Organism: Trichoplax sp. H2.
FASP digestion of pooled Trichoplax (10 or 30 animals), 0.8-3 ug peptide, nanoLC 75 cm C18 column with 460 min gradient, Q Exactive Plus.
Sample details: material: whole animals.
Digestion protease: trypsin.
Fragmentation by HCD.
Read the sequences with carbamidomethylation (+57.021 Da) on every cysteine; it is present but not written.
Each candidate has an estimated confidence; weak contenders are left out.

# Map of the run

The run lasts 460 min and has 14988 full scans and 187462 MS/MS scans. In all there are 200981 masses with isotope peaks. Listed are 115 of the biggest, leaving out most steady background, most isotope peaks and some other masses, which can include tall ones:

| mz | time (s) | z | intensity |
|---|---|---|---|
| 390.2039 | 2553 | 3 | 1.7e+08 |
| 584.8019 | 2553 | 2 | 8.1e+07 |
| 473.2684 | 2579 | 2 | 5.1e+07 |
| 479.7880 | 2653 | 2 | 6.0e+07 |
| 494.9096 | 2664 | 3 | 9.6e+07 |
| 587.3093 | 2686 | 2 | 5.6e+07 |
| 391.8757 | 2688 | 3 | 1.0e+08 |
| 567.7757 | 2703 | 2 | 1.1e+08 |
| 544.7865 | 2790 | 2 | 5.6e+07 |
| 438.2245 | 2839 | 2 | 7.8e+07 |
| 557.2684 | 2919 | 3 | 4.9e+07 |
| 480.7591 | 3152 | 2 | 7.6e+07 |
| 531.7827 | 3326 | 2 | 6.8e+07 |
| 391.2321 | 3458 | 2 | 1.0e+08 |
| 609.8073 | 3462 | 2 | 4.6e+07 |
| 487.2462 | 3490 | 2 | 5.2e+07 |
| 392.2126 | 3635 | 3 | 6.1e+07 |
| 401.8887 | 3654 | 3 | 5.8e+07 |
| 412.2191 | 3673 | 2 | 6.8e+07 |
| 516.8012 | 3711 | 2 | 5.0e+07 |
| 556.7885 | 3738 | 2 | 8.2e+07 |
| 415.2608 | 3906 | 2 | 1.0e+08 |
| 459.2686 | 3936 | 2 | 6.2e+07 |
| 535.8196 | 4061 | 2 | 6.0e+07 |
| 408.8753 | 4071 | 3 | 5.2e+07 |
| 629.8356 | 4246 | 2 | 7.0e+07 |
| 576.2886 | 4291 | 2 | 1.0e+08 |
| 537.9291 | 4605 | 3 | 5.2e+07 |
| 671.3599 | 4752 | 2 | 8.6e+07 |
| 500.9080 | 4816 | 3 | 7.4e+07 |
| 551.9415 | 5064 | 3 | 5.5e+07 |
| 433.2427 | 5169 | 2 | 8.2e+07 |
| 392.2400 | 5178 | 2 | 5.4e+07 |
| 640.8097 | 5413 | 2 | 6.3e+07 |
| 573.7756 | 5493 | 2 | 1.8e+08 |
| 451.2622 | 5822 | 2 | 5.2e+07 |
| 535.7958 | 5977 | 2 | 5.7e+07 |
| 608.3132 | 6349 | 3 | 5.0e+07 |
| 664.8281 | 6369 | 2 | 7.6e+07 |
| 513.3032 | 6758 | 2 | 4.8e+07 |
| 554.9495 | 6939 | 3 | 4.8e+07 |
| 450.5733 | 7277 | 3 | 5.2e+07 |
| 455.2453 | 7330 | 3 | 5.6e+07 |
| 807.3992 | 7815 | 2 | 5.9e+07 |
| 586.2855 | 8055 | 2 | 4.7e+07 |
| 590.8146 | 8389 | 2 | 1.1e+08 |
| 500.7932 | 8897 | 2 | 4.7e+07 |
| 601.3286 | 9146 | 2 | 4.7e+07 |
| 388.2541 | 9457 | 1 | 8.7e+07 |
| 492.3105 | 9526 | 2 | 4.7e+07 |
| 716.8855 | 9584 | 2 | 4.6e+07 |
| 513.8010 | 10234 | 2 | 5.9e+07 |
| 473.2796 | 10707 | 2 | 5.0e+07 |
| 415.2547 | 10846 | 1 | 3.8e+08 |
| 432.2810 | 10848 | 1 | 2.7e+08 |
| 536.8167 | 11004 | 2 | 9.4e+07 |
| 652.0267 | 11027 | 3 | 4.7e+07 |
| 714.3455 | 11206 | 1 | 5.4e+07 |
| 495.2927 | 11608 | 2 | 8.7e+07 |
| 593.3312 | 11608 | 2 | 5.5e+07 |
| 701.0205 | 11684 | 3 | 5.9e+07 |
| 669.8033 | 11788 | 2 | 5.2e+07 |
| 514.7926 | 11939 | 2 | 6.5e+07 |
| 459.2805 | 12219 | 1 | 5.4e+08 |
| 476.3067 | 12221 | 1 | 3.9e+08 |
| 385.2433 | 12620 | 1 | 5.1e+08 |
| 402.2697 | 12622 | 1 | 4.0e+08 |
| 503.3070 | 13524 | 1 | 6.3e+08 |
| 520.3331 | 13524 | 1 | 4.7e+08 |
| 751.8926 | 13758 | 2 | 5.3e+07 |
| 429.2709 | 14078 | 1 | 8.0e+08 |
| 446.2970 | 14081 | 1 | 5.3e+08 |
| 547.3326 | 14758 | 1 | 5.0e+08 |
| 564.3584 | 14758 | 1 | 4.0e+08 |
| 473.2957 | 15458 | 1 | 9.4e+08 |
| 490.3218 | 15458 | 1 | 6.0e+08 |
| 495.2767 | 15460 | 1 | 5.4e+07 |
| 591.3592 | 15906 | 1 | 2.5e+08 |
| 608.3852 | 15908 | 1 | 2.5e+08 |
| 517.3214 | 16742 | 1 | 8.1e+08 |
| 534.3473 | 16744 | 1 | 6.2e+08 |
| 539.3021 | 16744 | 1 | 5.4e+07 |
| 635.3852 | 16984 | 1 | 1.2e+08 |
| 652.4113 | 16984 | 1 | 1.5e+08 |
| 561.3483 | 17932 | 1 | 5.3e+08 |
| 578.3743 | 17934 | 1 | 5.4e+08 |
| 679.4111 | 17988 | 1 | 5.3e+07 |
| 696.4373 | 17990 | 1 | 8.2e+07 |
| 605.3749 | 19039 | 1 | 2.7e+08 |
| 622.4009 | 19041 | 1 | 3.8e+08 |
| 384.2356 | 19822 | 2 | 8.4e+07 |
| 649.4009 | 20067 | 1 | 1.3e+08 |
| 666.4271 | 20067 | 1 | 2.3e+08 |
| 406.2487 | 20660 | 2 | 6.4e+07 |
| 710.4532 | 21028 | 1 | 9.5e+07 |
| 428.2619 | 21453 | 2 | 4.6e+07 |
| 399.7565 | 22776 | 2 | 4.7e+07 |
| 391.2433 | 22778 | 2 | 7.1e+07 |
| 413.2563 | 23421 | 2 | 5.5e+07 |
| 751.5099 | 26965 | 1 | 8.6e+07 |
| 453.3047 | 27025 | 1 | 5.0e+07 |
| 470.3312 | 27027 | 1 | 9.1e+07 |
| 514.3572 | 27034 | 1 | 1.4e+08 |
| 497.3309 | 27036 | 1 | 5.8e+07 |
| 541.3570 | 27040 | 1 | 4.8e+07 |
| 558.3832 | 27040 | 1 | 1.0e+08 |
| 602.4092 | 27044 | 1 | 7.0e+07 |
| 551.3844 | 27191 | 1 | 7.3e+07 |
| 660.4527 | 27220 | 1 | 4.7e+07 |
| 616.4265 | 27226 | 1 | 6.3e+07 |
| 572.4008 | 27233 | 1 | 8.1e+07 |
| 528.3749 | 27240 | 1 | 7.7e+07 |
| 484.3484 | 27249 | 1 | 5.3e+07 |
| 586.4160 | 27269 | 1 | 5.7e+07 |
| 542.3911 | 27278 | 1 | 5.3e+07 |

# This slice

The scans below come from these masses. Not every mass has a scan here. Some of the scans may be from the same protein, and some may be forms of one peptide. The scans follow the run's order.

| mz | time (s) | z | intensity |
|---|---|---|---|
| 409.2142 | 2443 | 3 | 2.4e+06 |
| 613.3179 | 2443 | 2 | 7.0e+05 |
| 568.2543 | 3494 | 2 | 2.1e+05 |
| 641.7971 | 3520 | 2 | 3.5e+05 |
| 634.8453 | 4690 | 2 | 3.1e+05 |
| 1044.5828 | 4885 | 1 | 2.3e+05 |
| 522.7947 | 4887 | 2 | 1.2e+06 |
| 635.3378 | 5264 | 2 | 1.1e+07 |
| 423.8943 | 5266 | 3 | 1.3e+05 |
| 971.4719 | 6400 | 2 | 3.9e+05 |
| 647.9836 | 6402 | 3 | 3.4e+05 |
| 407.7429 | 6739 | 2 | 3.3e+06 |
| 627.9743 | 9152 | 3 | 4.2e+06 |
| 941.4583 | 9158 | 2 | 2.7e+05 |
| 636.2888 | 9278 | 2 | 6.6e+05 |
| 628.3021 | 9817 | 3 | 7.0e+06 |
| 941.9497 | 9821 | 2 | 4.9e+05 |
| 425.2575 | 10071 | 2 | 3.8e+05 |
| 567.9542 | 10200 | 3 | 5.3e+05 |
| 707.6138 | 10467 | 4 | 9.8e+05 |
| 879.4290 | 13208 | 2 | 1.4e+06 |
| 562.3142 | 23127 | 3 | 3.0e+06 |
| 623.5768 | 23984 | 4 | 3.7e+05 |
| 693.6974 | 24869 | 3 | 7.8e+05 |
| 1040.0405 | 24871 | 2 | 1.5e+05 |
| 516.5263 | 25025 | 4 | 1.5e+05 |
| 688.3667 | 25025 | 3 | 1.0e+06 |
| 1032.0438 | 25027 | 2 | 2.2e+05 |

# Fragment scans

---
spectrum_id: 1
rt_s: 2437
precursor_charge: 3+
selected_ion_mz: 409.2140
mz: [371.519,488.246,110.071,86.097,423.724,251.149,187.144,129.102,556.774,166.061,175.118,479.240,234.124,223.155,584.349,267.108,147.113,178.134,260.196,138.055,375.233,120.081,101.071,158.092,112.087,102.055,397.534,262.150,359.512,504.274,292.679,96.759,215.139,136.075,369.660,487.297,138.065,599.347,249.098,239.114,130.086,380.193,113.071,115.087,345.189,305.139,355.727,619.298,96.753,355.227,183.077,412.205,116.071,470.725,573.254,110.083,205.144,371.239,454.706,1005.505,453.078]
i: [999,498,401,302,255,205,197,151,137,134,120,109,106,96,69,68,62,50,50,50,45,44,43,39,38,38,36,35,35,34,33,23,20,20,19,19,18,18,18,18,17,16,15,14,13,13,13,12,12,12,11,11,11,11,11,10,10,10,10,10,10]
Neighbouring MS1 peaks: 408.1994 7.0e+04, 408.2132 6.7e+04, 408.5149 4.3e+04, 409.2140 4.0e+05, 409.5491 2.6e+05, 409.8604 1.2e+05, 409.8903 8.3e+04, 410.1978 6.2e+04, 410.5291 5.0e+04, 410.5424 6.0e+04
Annotation:
86.097 immonium L/I
102.055 immonium E
110.071 immonium H
112.087 immonium R-NH3
158.092 y1-NH3
175.118 y1
223.155 a2
239.114 HE-CO internal
249.098 HE-H2O internal
251.149 b2
262.150 y2
267.108 HE internal
371.519 y9³⁺
375.233 y3
380.193 b3
423.724 y7²⁺
479.240 y8-H2O²⁺
488.246 y8²⁺
504.274 y4
556.774 y9²⁺
619.298 y5
Sequence: LHEARDELSR
Confidence in the match: 99%
From: ADP-ribosylation factor (TRIADDRAFT_19616, B3RIL9, Trichoplax adhaerens)

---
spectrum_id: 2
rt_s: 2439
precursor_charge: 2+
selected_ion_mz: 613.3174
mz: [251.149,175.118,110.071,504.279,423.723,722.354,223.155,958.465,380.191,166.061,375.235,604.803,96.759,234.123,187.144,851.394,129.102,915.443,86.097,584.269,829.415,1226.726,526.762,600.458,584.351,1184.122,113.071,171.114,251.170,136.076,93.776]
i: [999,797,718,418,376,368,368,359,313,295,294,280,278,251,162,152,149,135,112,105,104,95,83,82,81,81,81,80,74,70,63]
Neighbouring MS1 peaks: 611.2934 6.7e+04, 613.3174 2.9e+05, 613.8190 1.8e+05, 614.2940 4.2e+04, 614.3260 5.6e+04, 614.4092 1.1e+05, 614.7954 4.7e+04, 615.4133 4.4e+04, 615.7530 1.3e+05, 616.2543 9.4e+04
The same neutral mass as scan 1, in a different charge state and at about the same time. Recurring here: that scan's b2, b3, y1, y3, y4 and y7²⁺.
Annotation:
86.097 immonium L/I
110.071 immonium H
175.118 y1
223.155 a2
251.149 b2
375.235 y3
380.191 b3
423.723 y7²⁺
504.279 y4
604.803 precursor-NH3²⁺
722.354 b6
829.415 y7-NH3
851.394 b7
958.465 y8-NH3
Sequence: LHEARDELSR
Confidence in the match: 99%
From: ADP-ribosylation factor (TRIADDRAFT_19616, B3RIL9, Trichoplax adhaerens)

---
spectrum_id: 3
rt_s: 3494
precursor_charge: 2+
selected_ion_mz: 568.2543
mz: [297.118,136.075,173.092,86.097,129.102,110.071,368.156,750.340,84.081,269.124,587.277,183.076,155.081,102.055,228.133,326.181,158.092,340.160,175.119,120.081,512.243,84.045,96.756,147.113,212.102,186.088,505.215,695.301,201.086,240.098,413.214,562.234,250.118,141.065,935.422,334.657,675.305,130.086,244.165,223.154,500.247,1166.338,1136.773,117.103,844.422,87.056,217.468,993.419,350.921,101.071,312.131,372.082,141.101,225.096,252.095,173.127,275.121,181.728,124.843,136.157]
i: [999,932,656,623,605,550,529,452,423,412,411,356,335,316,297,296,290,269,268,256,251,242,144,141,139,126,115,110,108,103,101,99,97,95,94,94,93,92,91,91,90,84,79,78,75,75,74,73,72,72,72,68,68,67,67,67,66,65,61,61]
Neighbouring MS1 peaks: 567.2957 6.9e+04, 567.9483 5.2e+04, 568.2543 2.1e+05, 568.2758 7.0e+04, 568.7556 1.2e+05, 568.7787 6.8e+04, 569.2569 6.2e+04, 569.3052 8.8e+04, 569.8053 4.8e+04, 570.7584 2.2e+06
Annotation:
84.045 immonium E-H2O
86.097 immonium L/I
102.055 a1
110.071 immonium H
136.075 immonium Y
173.092 a2
183.076 b2-H2O
186.088 AGG internal
201.086 b2
225.096 SH internal
240.098 b3-H2O
297.118 b4-H2O
312.131 SSH internal
326.181 y3
368.156 b5-H2O
413.214 y4
500.247 y5
587.277 y6
750.340 y7
935.422 y10
Sequence: EAGGAYSSSHLG
Confidence in the match: 99%
From: Glutamate dehydrogenase (TRIADDRAFT_36699, B3SB32, Trichoplax adhaerens)

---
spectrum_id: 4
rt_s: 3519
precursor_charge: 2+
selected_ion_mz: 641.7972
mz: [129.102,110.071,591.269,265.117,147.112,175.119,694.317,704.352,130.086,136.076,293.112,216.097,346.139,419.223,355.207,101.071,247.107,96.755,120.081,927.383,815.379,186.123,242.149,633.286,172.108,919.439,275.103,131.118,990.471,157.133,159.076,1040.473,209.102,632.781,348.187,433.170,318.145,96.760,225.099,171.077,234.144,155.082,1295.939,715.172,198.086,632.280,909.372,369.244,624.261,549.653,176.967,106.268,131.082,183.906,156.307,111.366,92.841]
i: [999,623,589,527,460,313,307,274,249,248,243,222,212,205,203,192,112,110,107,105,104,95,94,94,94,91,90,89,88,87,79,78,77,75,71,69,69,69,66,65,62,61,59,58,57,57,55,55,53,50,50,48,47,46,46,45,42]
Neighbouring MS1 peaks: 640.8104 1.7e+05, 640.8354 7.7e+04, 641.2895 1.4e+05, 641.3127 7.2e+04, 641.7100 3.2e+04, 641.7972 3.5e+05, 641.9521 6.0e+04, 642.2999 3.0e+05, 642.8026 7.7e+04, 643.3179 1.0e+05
Annotation:
101.071 immonium Q
129.102 y1-H2O
130.086 y1-NH3
131.082 AS-CO internal
136.076 immonium Y
147.112 y1
159.076 AS internal
198.086 SQ-H2O internal
216.097 SQ internal
234.144 y2
242.149 QI internal
265.117 a2
275.103 b2-H2O
293.112 b2
346.139 b3-H2O
348.187 y3
419.223 y4
433.170 b4-H2O
591.269 y6
632.781 precursor-H2O²⁺
633.286 precursor-NH3²⁺
704.352 y7
815.379 y8-NH3
919.439 y9
990.471 y10
Sequence: EYASQIGDANSK
Confidence in the match: 99%
From: Beta-catenin-like protein 1 (TRIADDRAFT_63564, B3RJ00, Trichoplax adhaerens)

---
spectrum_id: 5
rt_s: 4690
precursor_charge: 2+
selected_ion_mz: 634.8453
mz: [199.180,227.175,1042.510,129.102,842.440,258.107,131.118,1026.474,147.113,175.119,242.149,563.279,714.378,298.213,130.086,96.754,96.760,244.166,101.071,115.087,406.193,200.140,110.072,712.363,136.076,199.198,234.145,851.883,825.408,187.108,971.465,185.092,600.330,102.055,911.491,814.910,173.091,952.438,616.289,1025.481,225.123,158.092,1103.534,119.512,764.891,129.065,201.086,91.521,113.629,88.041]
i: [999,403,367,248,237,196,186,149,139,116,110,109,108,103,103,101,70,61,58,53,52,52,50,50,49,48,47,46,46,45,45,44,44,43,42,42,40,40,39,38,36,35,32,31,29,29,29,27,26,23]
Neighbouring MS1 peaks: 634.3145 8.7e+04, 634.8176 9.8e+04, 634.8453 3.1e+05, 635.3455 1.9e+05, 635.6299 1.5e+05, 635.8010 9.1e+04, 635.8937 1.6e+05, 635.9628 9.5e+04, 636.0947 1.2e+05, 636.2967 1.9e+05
Annotation:
101.071 GA-CO internal
102.055 immonium E
129.065 GA internal
129.102 y1-H2O
130.086 y1-NH3
147.113 y1
173.091 AE-CO internal
199.180 a2
201.086 AE internal
227.175 b2
244.166 y2
258.107 AEG internal
298.213 b3
600.330 y6
714.378 y7
825.408 y9-NH3
842.440 y9
971.465 y10
1025.481 y11-NH3
1042.510 y11
Sequence: IIAEGANGPTTPK
Confidence in the match: 99%
From: Glutamate dehydrogenase (TRIADDRAFT_36699, B3SB32, Trichoplax adhaerens)

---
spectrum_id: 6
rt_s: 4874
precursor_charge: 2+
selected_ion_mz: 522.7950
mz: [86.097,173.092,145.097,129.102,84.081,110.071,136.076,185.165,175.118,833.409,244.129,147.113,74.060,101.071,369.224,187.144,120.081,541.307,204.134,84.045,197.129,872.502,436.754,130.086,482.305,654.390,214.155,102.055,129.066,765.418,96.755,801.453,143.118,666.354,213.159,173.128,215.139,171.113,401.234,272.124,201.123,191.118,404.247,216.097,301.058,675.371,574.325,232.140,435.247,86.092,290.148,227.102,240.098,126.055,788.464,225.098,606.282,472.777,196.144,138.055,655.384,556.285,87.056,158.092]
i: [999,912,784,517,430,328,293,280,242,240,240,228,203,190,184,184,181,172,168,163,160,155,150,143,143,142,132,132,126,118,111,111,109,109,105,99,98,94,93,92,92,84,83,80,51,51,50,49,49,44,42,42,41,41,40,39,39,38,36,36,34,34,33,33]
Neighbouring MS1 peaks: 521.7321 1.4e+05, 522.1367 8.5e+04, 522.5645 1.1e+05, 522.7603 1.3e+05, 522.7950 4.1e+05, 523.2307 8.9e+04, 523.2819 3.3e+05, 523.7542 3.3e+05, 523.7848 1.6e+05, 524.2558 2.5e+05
Annotation:
74.060 a1
84.081 immonium K-NH3
86.097 immonium L/I
110.071 immonium H
120.081 immonium F
129.102 y1-H2O
130.086 y1-NH3
143.118 IG-CO internal
145.097 a2
147.113 y1
171.113 IG internal
173.092 b2
173.128 SI-CO internal
201.123 SI internal
204.134 y2
225.098 HS internal
244.129 b3
290.148 AAF internal
401.234 y7²⁺
404.247 y4
436.754 y8²⁺
541.307 y5
654.390 y6
801.453 y7
872.502 y8
Sequence: TAAFIHSIGK
Confidence in the match: 99%
From: Glutamate dehydrogenase (TRIADDRAFT_36699, B3SB32, Trichoplax adhaerens)

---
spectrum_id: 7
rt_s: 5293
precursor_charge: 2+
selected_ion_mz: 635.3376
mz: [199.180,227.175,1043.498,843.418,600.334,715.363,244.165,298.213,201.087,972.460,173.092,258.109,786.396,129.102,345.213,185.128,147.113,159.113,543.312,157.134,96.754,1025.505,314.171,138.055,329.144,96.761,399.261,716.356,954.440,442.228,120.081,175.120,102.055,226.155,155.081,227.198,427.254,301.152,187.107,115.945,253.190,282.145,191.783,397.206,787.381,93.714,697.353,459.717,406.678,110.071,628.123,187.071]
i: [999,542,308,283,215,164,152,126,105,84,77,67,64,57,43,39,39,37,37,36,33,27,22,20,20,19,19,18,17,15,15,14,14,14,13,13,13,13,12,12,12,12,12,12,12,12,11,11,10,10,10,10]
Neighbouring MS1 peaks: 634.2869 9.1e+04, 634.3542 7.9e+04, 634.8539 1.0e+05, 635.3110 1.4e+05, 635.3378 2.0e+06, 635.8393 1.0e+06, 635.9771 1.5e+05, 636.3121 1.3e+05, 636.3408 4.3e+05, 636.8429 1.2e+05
Against scan 5, this peptide measures about 0.98 Da heavier. Recurring here: scan 5's b2, b3, y1, y2 and y6. Moved by the same mass: that scan's y7 to 715.363, y9 to 843.418, y10 to 972.460, y11 to 1043.498.
Annotation:
102.055 immonium E
129.102 y1-H2O
147.113 y1
155.081 GP internal
157.134 IA-CO internal
173.092 AE-CO internal
185.128 IA internal
187.071 EG internal
199.180 a2
201.087 AE internal
226.155 y2-H2O
227.175 b2
244.165 y2
258.109 AEG internal
298.213 b3
314.171 IAE internal
329.144 AEGA internal
345.213 y3
397.206 PTTP internal
399.261 a4
427.254 b4
543.312 y5
600.334 y6
697.353 y7-H2O
715.363 y7
786.396 y8
843.418 y9
972.460 y10
1043.498 y11
Sequence: IIAEGAN[Deamidated]GPTTPK
Confidence in the match: 99%
From: Glutamate dehydrogenase (TRIADDRAFT_36699, B3SB32, Trichoplax adhaerens)

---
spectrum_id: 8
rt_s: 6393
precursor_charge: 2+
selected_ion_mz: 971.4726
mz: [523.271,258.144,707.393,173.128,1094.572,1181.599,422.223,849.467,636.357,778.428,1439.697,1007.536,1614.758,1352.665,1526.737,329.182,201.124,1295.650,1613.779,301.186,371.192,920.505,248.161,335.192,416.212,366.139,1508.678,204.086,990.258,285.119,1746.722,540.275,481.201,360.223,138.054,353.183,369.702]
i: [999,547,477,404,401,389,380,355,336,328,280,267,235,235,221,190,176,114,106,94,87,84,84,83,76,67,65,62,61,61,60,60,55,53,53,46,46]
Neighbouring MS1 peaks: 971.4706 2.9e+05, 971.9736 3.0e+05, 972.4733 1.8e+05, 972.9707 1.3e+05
Annotation:
173.128 a2
201.124 b2
248.161 y2
258.144 b3
301.186 a4
329.182 b4
335.192 y3
416.212 b5
422.223 y4
523.271 y5
636.357 y6
707.393 y7
778.428 y8
849.467 y9
920.505 y10
1007.536 y11
1094.572 y12
1181.599 y13
1295.650 y14
1352.665 y15
1439.697 y16
1526.737 y17
1613.779 y18
Sequence: SLGASSSGNSSSAAAAITSSTK
Confidence in the match: 99%
From: Beta-catenin-like protein 1 (TRIADDRAFT_63564, B3RJ00, Trichoplax adhaerens)

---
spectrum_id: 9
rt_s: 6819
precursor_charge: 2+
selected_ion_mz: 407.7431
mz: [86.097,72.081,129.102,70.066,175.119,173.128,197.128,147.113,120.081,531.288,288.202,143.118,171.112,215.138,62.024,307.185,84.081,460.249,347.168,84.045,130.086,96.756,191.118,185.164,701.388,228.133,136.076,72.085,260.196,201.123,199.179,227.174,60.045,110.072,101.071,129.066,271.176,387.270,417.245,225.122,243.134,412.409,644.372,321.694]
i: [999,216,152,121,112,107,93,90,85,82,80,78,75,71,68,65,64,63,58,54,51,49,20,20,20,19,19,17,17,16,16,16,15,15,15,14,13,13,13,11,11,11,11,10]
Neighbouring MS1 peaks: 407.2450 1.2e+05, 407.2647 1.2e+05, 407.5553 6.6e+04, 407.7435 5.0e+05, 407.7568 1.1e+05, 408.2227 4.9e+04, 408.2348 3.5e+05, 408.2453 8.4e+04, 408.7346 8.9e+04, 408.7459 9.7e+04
Annotation:
84.045 immonium E-H2O
86.097 immonium L/I
143.118 a2
171.112 b2
175.119 y1
215.138 EI-CO internal
225.122 EI-H2O internal
228.133 LN internal
243.134 EI internal
271.176 y2-NH3
288.202 y2
417.245 y3
531.288 y4
644.372 y5
701.388 y6
Sequence: LGLNEIR
Confidence in the match: 95%
From: ADP-ribosylation factor (TRIADDRAFT_19616, B3RIL9, Trichoplax adhaerens)

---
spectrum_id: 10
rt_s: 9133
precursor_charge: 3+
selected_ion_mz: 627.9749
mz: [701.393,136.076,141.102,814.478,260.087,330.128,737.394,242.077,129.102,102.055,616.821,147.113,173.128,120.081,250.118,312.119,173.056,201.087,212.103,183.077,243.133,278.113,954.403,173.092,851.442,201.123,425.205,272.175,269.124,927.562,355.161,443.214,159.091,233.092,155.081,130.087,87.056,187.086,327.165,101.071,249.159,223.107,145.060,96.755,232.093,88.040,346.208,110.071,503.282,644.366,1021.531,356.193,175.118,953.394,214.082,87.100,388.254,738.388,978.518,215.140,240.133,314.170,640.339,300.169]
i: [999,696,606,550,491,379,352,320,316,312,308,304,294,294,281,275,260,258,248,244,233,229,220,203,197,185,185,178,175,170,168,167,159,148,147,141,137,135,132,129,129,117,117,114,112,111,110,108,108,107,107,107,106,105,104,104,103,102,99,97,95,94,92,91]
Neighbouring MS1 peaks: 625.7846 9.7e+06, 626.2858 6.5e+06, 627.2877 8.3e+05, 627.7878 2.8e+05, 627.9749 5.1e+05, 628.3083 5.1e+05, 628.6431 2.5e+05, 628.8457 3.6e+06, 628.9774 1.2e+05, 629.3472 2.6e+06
Annotation:
87.056 immonium N
88.040 a1
101.071 immonium Q
110.071 immonium H
129.102 y1-H2O
130.087 y1-NH3
136.076 immonium Y
145.060 a2
147.113 y1
173.056 b2
232.093 a3
242.077 b3-H2O
260.087 b3
269.124 PNG internal
355.161 b4-H2O
388.254 y3
503.282 y4
616.821 y11²⁺
640.339 y5
737.394 y6
851.442 y7
Sequence: DGSIYNPNGINPHDLQK
Confidence in the match: 99%
From: Glutamate dehydrogenase (TRIADDRAFT_36699, B3SB32, Trichoplax adhaerens)
Probable co-eluting peptide: EAELLGANLQAK, 2+, precursor 628.85. Ions: b2 201.087, b3 330.128, y3 346.208, b4 443.214, y7 701.393, y8 814.478, y9 927.562

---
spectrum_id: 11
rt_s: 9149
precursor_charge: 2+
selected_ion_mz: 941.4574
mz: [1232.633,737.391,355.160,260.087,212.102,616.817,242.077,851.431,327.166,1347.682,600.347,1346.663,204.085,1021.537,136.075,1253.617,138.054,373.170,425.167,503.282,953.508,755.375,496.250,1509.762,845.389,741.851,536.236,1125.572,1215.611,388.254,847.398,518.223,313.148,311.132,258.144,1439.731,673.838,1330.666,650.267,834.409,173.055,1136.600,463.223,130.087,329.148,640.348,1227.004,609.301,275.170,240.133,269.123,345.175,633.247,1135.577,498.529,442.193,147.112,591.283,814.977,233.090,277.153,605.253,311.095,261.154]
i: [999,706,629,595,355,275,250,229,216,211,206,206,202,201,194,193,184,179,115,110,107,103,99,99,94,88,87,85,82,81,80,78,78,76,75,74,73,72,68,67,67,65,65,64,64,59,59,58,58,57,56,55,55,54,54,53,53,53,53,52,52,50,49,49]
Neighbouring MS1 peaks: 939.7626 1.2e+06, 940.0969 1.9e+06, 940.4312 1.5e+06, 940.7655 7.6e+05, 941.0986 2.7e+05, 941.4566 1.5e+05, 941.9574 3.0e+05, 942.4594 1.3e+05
Same neutral mass as scan 10, in a different charge state and at about the same time. Shared peaks include that scan's b3, y1, y3, y4, y5, y6, y7 and y11²⁺.
Annotation:
130.087 y1-NH3
136.075 immonium Y
147.112 y1
173.055 b2
212.102 NP internal
242.077 b3-H2O
258.144 y2-NH3
260.087 b3
269.123 PNG internal
275.170 y2
277.153 IY internal
345.175 a4
355.160 b4-H2O
373.170 b4
388.254 y3
496.250 PNGIN internal
503.282 y4
518.223 b5-H2O
536.236 b5
591.283 PHDLQ internal
616.817 y11²⁺
633.247 b6-NH3
640.348 y5
650.267 b6
673.838 y12²⁺
737.391 y6
755.375 y13²⁺
834.409 y7-NH3
851.431 y7
1021.537 y9
1135.577 y10
1215.611 y11-NH3
1232.633 y11
1346.663 y12
1509.762 y13
Sequence: DGSIYNPNGINPHDLQK
Confidence in the match: 99%
From: Glutamate dehydrogenase (TRIADDRAFT_36699, B3SB32, Trichoplax adhaerens)

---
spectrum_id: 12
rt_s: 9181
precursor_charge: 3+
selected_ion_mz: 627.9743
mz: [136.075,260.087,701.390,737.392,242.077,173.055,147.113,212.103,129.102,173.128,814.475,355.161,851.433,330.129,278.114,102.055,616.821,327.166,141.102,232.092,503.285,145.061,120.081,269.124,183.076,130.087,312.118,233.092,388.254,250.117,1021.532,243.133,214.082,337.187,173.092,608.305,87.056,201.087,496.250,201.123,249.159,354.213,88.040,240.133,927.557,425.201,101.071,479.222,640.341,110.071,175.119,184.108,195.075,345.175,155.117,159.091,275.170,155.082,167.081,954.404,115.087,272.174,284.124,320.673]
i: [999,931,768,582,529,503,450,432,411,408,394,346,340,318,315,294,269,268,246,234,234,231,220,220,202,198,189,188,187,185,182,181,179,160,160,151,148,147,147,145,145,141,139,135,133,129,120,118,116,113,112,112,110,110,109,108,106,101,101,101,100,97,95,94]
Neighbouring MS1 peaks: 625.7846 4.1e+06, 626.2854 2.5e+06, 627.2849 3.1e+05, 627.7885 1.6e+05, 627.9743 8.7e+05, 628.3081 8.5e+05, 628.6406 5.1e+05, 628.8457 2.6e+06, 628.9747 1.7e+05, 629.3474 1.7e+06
Same neutral mass as scan 11, in a different charge state. Recurring here: scan 11's y2, y3, y4, y5, y6, y7, y9 and y11²⁺.
Annotation:
87.056 immonium N
88.040 a1
101.071 immonium Q
110.071 immonium H
129.102 y1-H2O
130.087 y1-NH3
136.075 immonium Y
145.061 a2
147.113 y1
173.055 b2
173.128 SI-CO internal
184.108 NP-CO internal
201.123 SI internal
212.103 NP internal
232.092 a3
242.077 b3-H2O
250.117 YN-CO internal
260.087 b3
269.124 PNG internal
275.170 y2
278.114 YN internal
320.673 y5²⁺
355.161 b4-H2O
388.254 y3
496.250 PNGIN internal
503.285 y4
608.305 y11-NH3²⁺
616.821 y11²⁺
640.341 y5
737.392 y6
851.433 y7
1021.532 y9
Sequence: DGSIYNPNGINPHDLQK
Confidence in the match: 99%
From: Glutamate dehydrogenase (TRIADDRAFT_36699, B3SB32, Trichoplax adhaerens)
Probable co-eluting peptide: EAELLGANLQAK, 2+, precursor 628.85. Ions: b2 201.087, b3 330.129, y7 701.390, y8 814.475, y9 927.557

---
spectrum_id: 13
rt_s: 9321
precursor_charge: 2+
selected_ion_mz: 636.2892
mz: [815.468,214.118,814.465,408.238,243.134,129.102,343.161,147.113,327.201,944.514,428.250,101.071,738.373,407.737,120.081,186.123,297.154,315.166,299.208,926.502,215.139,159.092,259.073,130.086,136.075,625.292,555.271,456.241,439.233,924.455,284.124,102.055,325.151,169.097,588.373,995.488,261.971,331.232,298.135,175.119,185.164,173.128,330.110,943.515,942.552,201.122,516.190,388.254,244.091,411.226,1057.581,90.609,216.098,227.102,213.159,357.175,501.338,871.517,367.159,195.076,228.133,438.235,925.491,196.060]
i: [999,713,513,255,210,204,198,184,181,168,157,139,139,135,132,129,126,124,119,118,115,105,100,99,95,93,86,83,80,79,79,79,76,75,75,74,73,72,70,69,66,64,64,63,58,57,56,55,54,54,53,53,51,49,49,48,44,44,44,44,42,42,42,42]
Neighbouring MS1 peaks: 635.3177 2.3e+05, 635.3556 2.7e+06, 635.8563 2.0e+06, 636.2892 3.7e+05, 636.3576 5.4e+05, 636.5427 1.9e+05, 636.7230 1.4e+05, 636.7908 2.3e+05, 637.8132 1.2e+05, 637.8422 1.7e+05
Annotation:
102.055 a1
136.075 immonium Y
159.092 immonium W
175.119 y1
259.073 b2-H2O
284.124 b3-CH4SO
330.110 b3-H2O
439.233 y3
516.190 b4-H2O
625.292 y5
738.373 y6
924.455 y7
995.488 y8
Sequence: EM[Oxidation]AWIADTYR
Confidence in the match: 90%
From: Glutamate dehydrogenase (TRIADDRAFT_36699, B3SB32, Trichoplax adhaerens)
Probable co-eluting peptide: GGVLEPEGTVAIK, 2+, precursor 635.36. Ions: y1 147.113, b3 214.118, b4 327.201, y3 331.232, b5 456.241, y6 588.373, y8 814.465

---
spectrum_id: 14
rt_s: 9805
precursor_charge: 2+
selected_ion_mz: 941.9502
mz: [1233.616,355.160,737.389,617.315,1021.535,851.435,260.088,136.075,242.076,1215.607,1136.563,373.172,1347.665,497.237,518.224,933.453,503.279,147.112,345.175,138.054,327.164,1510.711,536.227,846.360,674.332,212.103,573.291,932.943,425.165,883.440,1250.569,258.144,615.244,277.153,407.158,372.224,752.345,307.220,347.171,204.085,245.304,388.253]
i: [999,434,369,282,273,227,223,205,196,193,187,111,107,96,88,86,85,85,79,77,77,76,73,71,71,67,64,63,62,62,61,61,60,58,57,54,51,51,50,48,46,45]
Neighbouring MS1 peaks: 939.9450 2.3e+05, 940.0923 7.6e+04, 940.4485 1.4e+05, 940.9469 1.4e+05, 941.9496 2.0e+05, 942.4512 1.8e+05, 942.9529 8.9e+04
Against scan 10, this peptide measures about 0.98 Da heavier. Shared peaks include scan 10's b3, y1, y3, y4, y6 and y7. Moved by the same mass, divided by the ion's charge: that scan's y11²⁺ to 617.315.
Annotation:
136.075 immonium Y
147.112 y1
212.103 NP internal
242.076 b3-H2O
258.144 y2-NH3
260.088 b3
277.153 IY internal
345.175 a4
355.160 b4-H2O
373.172 b4
388.253 y3
503.279 y4
518.224 b5-H2O
536.227 b5
617.315 y11²⁺
674.332 y12²⁺
737.389 y6
851.435 y7
932.943 precursor-H2O²⁺
1021.535 y9
1136.563 y10
1215.607 y11-H2O
1233.616 y11
1347.665 y12
1510.711 y13
Sequence: DGSIYNPN[Deamidated]GINPHDLQK
Confidence in the match: 99%
From: Glutamate dehydrogenase (TRIADDRAFT_36699, B3SB32, Trichoplax adhaerens)

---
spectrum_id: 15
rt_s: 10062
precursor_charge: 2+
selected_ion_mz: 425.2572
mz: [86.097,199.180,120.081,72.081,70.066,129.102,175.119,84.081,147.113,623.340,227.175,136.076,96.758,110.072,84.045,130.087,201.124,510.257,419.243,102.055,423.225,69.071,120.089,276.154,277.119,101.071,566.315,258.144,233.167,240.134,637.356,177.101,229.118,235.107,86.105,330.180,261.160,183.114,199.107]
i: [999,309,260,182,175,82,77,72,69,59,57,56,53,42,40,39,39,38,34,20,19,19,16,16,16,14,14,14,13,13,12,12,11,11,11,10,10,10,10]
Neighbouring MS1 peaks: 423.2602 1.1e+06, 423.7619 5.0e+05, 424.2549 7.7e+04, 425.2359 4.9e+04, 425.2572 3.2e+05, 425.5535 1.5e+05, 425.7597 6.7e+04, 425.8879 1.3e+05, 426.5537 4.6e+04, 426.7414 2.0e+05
Annotation:
84.045 immonium E-H2O
84.081 immonium K-NH3
86.097 immonium L/I
102.055 immonium E
120.081 immonium F
129.102 y1-H2O
130.087 y1-NH3
147.113 y1
183.114 LS-H2O internal
199.180 a2
201.124 LS internal
227.175 b2
235.107 SF internal
258.144 y2-H2O
276.154 y2
277.119 FE internal
423.225 y3
510.257 y4
623.340 y5
Sequence: LILSFEK
Confidence in the match: 90%
Lower-ranked matches: LLISFEK - 5%
Leucine and isoleucine cannot be told apart here.
From: Beta-catenin-like protein 1 (TRIADDRAFT_63564, B3RJ00, Trichoplax adhaerens)

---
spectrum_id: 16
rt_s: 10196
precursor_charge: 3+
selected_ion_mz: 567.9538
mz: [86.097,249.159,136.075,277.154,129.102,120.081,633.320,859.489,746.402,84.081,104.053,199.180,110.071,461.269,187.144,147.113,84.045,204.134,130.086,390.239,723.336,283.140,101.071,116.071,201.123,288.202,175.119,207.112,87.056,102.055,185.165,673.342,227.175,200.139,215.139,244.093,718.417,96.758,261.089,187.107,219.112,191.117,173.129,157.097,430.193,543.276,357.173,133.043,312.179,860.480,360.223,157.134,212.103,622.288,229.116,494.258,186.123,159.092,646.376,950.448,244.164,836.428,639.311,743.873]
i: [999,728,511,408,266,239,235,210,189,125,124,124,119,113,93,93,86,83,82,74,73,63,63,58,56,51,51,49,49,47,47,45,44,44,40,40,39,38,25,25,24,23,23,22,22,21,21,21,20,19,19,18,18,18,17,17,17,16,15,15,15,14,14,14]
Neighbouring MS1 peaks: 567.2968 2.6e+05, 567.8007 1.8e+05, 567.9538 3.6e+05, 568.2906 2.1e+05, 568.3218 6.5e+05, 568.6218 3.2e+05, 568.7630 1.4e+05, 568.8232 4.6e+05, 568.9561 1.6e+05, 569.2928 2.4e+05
Annotation:
84.045 immonium Q-NH3
84.081 immonium K-NH3
86.097 immonium L/I
87.056 immonium N
101.071 a1
104.053 immonium M
129.102 y1-H2O
130.086 y1-NH3
147.113 y1
187.107 y3-NH3²⁺
244.093 b2
283.140 PNA internal
357.173 b3
390.239 y3
430.193 NISD internal
622.288 b6-NH3
639.311 b6
673.342 y12²⁺
723.336 y6
836.428 y7
950.448 y8
Sequence: QDLPNALNISDMKDK
Confidence in the match: 99%
From: ADP-ribosylation factor (TRIADDRAFT_19616, B3RIL9, Trichoplax adhaerens)

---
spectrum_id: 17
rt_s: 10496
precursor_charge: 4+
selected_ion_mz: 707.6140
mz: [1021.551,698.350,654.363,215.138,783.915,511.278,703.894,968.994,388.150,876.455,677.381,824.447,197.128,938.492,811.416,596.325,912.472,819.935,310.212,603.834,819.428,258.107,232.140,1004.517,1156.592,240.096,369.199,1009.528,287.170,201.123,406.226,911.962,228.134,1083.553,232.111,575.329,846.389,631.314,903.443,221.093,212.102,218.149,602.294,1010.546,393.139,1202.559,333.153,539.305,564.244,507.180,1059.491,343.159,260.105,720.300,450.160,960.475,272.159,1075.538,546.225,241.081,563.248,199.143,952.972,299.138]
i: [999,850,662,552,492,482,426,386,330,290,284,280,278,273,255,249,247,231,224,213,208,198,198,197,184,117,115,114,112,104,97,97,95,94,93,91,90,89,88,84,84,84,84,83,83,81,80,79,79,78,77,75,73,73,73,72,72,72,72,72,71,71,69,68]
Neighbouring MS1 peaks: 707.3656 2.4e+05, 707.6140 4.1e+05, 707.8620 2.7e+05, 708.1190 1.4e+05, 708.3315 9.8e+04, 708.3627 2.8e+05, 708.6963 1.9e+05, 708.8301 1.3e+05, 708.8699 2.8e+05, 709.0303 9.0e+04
Annotation:
197.128 b2-H2O
201.123 VT internal
215.138 b2
221.093 GY internal
228.134 LN internal
232.111 CV-CO internal
232.140 y2
260.105 CV internal
272.159 TLG internal
287.170 TGK internal
310.212 b3-H2O
343.159 NDL internal
369.199 y3
393.139 YND internal
450.160 GYND internal
511.278 y10²⁺
539.305 y5
575.329 y11²⁺
596.325 y6
603.834 y12²⁺
654.363 y13²⁺
703.894 y14²⁺
783.915 y15²⁺
811.416 y8
819.428 y16²⁺
819.935 y16²⁺ M+1
876.455 y17²⁺
903.443 b17²⁺
911.962 y18²⁺
912.472 y18²⁺ M+1
960.475 y19-NH3²⁺
968.994 y19²⁺
1021.551 y10
1075.538 b10
Sequence: LTLGYNDLNANACVTGKPISQGGIHGR with an M+1 precursor
Confidence in the match: 98%
From: Glutamate dehydrogenase (TRIADDRAFT_36699, B3SB32, Trichoplax adhaerens)

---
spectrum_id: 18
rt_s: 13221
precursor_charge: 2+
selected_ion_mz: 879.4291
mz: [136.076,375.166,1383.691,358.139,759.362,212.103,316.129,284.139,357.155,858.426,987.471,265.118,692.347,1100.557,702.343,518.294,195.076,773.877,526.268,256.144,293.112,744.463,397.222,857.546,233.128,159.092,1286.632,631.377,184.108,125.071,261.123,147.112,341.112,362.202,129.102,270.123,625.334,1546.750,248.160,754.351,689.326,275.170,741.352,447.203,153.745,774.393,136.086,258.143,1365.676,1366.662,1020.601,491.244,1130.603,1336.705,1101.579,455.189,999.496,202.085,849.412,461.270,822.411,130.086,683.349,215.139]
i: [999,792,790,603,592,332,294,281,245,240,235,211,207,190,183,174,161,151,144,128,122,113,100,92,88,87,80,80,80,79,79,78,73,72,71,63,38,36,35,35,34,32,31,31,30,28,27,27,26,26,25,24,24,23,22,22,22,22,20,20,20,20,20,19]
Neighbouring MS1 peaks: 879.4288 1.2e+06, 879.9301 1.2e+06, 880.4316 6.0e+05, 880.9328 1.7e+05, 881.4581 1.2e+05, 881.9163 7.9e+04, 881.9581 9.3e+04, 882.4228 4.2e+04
Annotation:
129.102 y1-H2O
130.086 y1-NH3
136.076 immonium Y
147.112 y1
258.143 y2-NH3
265.118 a2
275.170 y2
293.112 b2
461.270 y4
518.294 y5
631.377 y6
744.463 y7
857.546 y8
1020.601 y9
1336.705 y12
Sequence: YEEDSNYLLLGSVQK
Confidence in the match: 98%
From: Glutamate dehydrogenase (TRIADDRAFT_36699, B3SB32, Trichoplax adhaerens)

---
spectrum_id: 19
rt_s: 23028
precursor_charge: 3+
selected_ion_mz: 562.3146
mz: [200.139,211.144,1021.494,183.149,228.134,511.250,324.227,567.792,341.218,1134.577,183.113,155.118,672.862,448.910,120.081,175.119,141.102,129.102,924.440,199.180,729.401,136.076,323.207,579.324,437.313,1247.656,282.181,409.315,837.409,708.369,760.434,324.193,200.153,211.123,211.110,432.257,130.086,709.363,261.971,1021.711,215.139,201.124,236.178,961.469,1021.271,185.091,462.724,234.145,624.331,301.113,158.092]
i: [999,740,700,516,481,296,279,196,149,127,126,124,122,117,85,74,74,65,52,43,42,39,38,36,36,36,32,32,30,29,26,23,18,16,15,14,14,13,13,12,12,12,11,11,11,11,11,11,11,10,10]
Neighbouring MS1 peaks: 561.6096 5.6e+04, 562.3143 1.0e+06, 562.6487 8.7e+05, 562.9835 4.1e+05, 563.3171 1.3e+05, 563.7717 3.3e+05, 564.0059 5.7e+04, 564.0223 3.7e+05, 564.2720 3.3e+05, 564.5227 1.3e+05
Annotation:
120.081 immonium F
158.092 y1-NH3
175.119 y1
183.149 LP-CO internal
185.091 PS internal
200.139 a2
211.110 b2-NH3
211.144 LP internal
228.134 b2
323.207 b3-H2O
324.193 b3-NH3
324.227 ILP internal
341.218 b3
432.257 y3
437.313 ILPI internal
448.910 y11³⁺
462.724 y7²⁺
511.250 y8²⁺
567.792 y9²⁺
579.324 y4
624.331 y10²⁺
672.862 y11²⁺
708.369 y5
729.401 y12²⁺
837.409 y6
924.440 y7
1021.494 y8
1134.577 y9
1247.656 y10
Sequence: NILPILPSEEFKER
Confidence in the match: 99%
From: Glutamate dehydrogenase (TRIADDRAFT_36699, B3SB32, Trichoplax adhaerens)

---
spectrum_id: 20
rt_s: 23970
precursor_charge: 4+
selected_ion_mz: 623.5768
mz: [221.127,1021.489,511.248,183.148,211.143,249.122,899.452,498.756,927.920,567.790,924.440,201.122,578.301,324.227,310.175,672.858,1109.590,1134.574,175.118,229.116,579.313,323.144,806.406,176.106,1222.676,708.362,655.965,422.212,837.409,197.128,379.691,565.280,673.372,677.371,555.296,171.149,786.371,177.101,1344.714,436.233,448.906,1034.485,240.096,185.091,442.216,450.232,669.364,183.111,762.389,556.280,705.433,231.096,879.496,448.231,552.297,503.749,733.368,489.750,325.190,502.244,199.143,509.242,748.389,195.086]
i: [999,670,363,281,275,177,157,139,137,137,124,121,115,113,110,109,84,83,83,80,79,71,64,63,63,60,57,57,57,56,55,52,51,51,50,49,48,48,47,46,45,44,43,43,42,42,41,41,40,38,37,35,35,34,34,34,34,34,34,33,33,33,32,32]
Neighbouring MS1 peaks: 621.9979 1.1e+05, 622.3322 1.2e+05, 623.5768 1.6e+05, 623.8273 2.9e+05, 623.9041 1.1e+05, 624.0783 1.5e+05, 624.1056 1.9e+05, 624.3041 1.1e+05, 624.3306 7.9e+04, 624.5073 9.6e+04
Against scan 19, this peptide measures about 806.36 Da heavier. Shared peaks include scan 19's y6, y7, y8, y8²⁺, y9, y9²⁺, y11²⁺ and y11³⁺. Moved by the same mass: scan 19's b2 to 1034.485 (b9 here).
Annotation:
175.118 y1
183.148 LP-CO internal
185.091 PS internal
211.143 LP internal
221.127 a2
231.096 TE internal
249.122 b2
324.227 ILP internal
448.906 y11³⁺
502.244 y8-H2O²⁺
511.248 y8²⁺
565.280 b10-H2O²⁺
567.790 y9²⁺
672.858 y11²⁺
708.362 y5
748.389 y19³⁺
837.409 y6
924.440 y7
1021.489 y8
1034.485 b9
1134.574 y9
1344.714 y11
Sequence: TFTEN[Deamidated]GRNILPILPSEEFKER
Confidence in the match: 65%
Lower-ranked matches: TFTENGRN[Deamidated]ILPILPSEEFKER - 20%; anything else - 15%
Same sequence; the site is what is uncertain.
From: Glutamate dehydrogenase (TRIADDRAFT_36699, B3SB32, Trichoplax adhaerens)

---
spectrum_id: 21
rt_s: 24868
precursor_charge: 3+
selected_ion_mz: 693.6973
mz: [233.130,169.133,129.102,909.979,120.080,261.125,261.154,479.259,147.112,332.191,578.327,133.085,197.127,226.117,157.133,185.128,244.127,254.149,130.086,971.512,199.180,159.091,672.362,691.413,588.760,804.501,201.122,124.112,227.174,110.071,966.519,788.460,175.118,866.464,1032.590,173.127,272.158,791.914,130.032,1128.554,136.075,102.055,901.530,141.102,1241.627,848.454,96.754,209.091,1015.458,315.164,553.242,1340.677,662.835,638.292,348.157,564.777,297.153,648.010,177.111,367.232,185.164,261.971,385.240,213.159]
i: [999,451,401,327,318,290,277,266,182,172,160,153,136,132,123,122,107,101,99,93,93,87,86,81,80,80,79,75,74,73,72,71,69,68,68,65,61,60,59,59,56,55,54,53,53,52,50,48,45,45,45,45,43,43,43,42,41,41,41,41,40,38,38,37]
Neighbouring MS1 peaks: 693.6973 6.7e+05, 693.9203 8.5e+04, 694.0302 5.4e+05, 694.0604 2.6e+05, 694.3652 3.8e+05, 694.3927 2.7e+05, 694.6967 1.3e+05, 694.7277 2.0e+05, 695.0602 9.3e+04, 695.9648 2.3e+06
Annotation:
102.055 immonium E
120.080 immonium F
129.102 y1-H2O
130.086 y1-NH3
147.112 y1
173.127 LS-CO internal
185.164 VL-CO internal
197.127 b2-CH4SO
199.180 LL-CO internal
201.122 LS internal
213.159 VL internal
227.174 LL internal
233.130 a2
244.127 y2-NH3
261.125 b2
261.154 y2
315.164 y3-NH3
332.191 y3
348.157 b3
479.259 y4
553.242 b9²⁺
578.327 y5
588.760 b10²⁺
638.292 b11²⁺
672.362 precursor-CH4SO³⁺
691.413 y6
791.914 b14-H2O²⁺
804.501 y7
866.464 y15²⁺
966.519 y17²⁺
Sequence: M[Oxidation]LSEDELRDAVLLVFANK
Confidence in the match: 99%
From: ADP-ribosylation factor (TRIADDRAFT_19616, B3RIL9, Trichoplax adhaerens)

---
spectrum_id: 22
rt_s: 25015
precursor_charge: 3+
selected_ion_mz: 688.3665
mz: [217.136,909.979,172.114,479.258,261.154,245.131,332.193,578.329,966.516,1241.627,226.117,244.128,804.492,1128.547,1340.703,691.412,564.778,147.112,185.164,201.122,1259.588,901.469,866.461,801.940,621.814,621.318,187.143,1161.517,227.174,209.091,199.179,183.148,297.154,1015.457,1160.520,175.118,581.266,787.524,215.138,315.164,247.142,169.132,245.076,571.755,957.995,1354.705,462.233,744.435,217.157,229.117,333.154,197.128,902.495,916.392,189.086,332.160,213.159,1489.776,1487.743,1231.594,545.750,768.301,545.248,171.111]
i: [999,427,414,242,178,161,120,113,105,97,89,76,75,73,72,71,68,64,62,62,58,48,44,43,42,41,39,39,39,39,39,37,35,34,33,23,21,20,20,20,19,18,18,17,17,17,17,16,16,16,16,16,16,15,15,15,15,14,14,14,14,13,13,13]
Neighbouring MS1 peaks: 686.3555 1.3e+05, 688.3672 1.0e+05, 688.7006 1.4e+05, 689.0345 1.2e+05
Relative to scan 21, the neutral mass is about 15.99 Da lighter. Recurring here: scan 21's y1, y2, y3, y4, y5, y6, y7 and y17²⁺. Moved by the same mass, divided by the ion's charge: scan 21's b2 to 245.131, b3 to 332.160, b9²⁺ to 545.248.
Annotation:
147.112 y1
171.111 AV internal
185.164 VL-CO internal
199.179 LL-CO internal
201.122 LS internal
213.159 VL internal
217.136 a2
227.174 LL internal
244.128 y2-NH3
245.076 ED internal
245.131 b2
247.142 VF internal
261.154 y2
315.164 y3-NH3
332.160 b3
332.193 y3
333.154 FAN internal
462.233 y4-NH3
479.258 y4
545.248 b9²⁺
545.750 b9²⁺ M+1
571.755 b10-H2O²⁺
578.329 y5
691.412 y6
744.435 y13²⁺
801.940 y14²⁺
804.492 y7
866.461 b15²⁺
901.469 y16-NH3²⁺
909.979 y16²⁺
957.995 y17-NH3²⁺
966.516 y17²⁺
1160.520 b10
1161.517 b10 M+1
1231.594 a11
1259.588 b11
Sequence: MLSEDELRDAVLLVFANK
Confidence in the match: 99%
From: ADP-ribosylation factor (TRIADDRAFT_19616, B3RIL9, Trichoplax adhaerens)

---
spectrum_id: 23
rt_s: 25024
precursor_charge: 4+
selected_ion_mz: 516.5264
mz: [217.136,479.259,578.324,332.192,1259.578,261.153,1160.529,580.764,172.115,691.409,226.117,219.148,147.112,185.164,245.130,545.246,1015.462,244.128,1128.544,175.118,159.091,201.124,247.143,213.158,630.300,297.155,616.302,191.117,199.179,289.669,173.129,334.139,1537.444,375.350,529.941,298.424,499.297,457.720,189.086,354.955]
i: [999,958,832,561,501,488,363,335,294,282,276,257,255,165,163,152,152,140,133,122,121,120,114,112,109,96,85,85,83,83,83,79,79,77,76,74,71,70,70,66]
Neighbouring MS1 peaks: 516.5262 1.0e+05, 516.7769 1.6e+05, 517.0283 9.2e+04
Same neutral mass as scan 22, in a different charge state and at about the same time. The peaks in common include that scan's b10, b11, y1, y2, y3, y4, y5 and y6.
Annotation:
147.112 y1
173.129 LS-CO internal
185.164 VL-CO internal
201.124 LS internal
213.158 VL internal
217.136 a2
219.148 VF-CO internal
244.128 y2-NH3
245.130 b2
247.143 VF internal
261.153 y2
289.669 y5²⁺
332.192 y3
479.259 y4
545.246 b9²⁺
578.324 y5
580.764 b10²⁺
630.300 b11²⁺
691.409 y6
1160.529 b10
1259.578 b11
Sequence: MLSEDELRDAVLLVFANK
Confidence in the match: 99%
From: ADP-ribosylation factor (TRIADDRAFT_19616, B3RIL9, Trichoplax adhaerens)

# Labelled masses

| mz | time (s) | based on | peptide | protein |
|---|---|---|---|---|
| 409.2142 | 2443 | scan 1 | LHEARDELSR | ADP-ribosylation factor (B3RIL9) |
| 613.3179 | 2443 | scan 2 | LHEARDELSR | ADP-ribosylation factor (B3RIL9) |
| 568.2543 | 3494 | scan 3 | EAGGAYSSSHLG | Glutamate dehydrogenase (B3SB32) |
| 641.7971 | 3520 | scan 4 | EYASQIGDANSK | Beta-catenin-like protein 1 (B3RJ00) |
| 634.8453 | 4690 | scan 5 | IIAEGANGPTTPK | Glutamate dehydrogenase (B3SB32) |
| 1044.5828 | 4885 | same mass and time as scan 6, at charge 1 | TAAFIHSIGK | Glutamate dehydrogenase (B3SB32) |
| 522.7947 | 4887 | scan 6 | TAAFIHSIGK | Glutamate dehydrogenase (B3SB32) |
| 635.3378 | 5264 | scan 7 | IIAEGAN[Deamidated]GPTTPK | Glutamate dehydrogenase (B3SB32) |
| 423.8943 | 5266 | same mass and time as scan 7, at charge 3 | IIAEGAN[Deamidated]GPTTPK | Glutamate dehydrogenase (B3SB32) |
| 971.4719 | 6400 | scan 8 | SLGASSSGNSSSAAAAITSSTK | Beta-catenin-like protein 1 (B3RJ00) |
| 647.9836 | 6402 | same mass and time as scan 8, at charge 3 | SLGASSSGNSSSAAAAITSSTK | Beta-catenin-like protein 1 (B3RJ00) |
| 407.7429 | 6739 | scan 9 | LGLNEIR | ADP-ribosylation factor (B3RIL9) |
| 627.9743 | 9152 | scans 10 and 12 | DGSIYNPNGINPHDLQK | Glutamate dehydrogenase (B3SB32) |
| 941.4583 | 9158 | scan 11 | DGSIYNPNGINPHDLQK | Glutamate dehydrogenase (B3SB32) |
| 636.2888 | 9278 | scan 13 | EM[Oxidation]AWIADTYR | Glutamate dehydrogenase (B3SB32) |
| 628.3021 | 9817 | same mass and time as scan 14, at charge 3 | DGSIYNPN[Deamidated]GINPHDLQK | Glutamate dehydrogenase (B3SB32) |
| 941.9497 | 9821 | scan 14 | DGSIYNPN[Deamidated]GINPHDLQK | Glutamate dehydrogenase (B3SB32) |
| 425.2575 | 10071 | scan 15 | LILSFEK | Beta-catenin-like protein 1 (B3RJ00) |
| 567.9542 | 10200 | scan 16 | QDLPNALNISDMKDK | ADP-ribosylation factor (B3RIL9) |
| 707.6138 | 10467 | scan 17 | LTLGYNDLNANACVTGKPISQGGIHGR with an M+1 precursor | Glutamate dehydrogenase (B3SB32) |
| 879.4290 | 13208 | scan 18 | YEEDSNYLLLGSVQK | Glutamate dehydrogenase (B3SB32) |
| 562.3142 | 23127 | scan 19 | NILPILPSEEFKER | Glutamate dehydrogenase (B3SB32) |
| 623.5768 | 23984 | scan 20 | TFTEN[Deamidated]GRNILPILPSEEFKER (site uncertain) | Glutamate dehydrogenase (B3SB32) |
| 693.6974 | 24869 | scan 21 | M[Oxidation]LSEDELRDAVLLVFANK | ADP-ribosylation factor (B3RIL9) |
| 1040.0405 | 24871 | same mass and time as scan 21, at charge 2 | M[Oxidation]LSEDELRDAVLLVFANK | ADP-ribosylation factor (B3RIL9) |
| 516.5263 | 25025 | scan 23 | MLSEDELRDAVLLVFANK | ADP-ribosylation factor (B3RIL9) |
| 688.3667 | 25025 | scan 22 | MLSEDELRDAVLLVFANK | ADP-ribosylation factor (B3RIL9) |
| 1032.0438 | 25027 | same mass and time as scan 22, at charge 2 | MLSEDELRDAVLLVFANK | ADP-ribosylation factor (B3RIL9) |

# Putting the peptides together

- Scans 1, 2, 9, 16, 21, 22 and 23: 4 peptides of ADP-ribosylation factor (TRIADDRAFT_19616, B3RIL9, Trichoplax adhaerens). These scans cover residues 100-149 of its 181 residues.
- Scans 3, 5, 6, 7, 10, 11, 12, 13, 14, 17, 18, 19 and 20: 9 peptides of Glutamate dehydrogenase (TRIADDRAFT_36699, B3SB32, Trichoplax adhaerens). These scans cover residues 183-219, 285-301, 351-363, 409-423, 428-448, 488-497 and 504-515 of its 515 residues.
- Scans 4, 8 and 15: 3 peptides of Beta-catenin-like protein 1 (TRIADDRAFT_63564, B3RJ00, Trichoplax adhaerens). These scans cover residues 37-58, 88-94 and 539-550 of its 567 residues.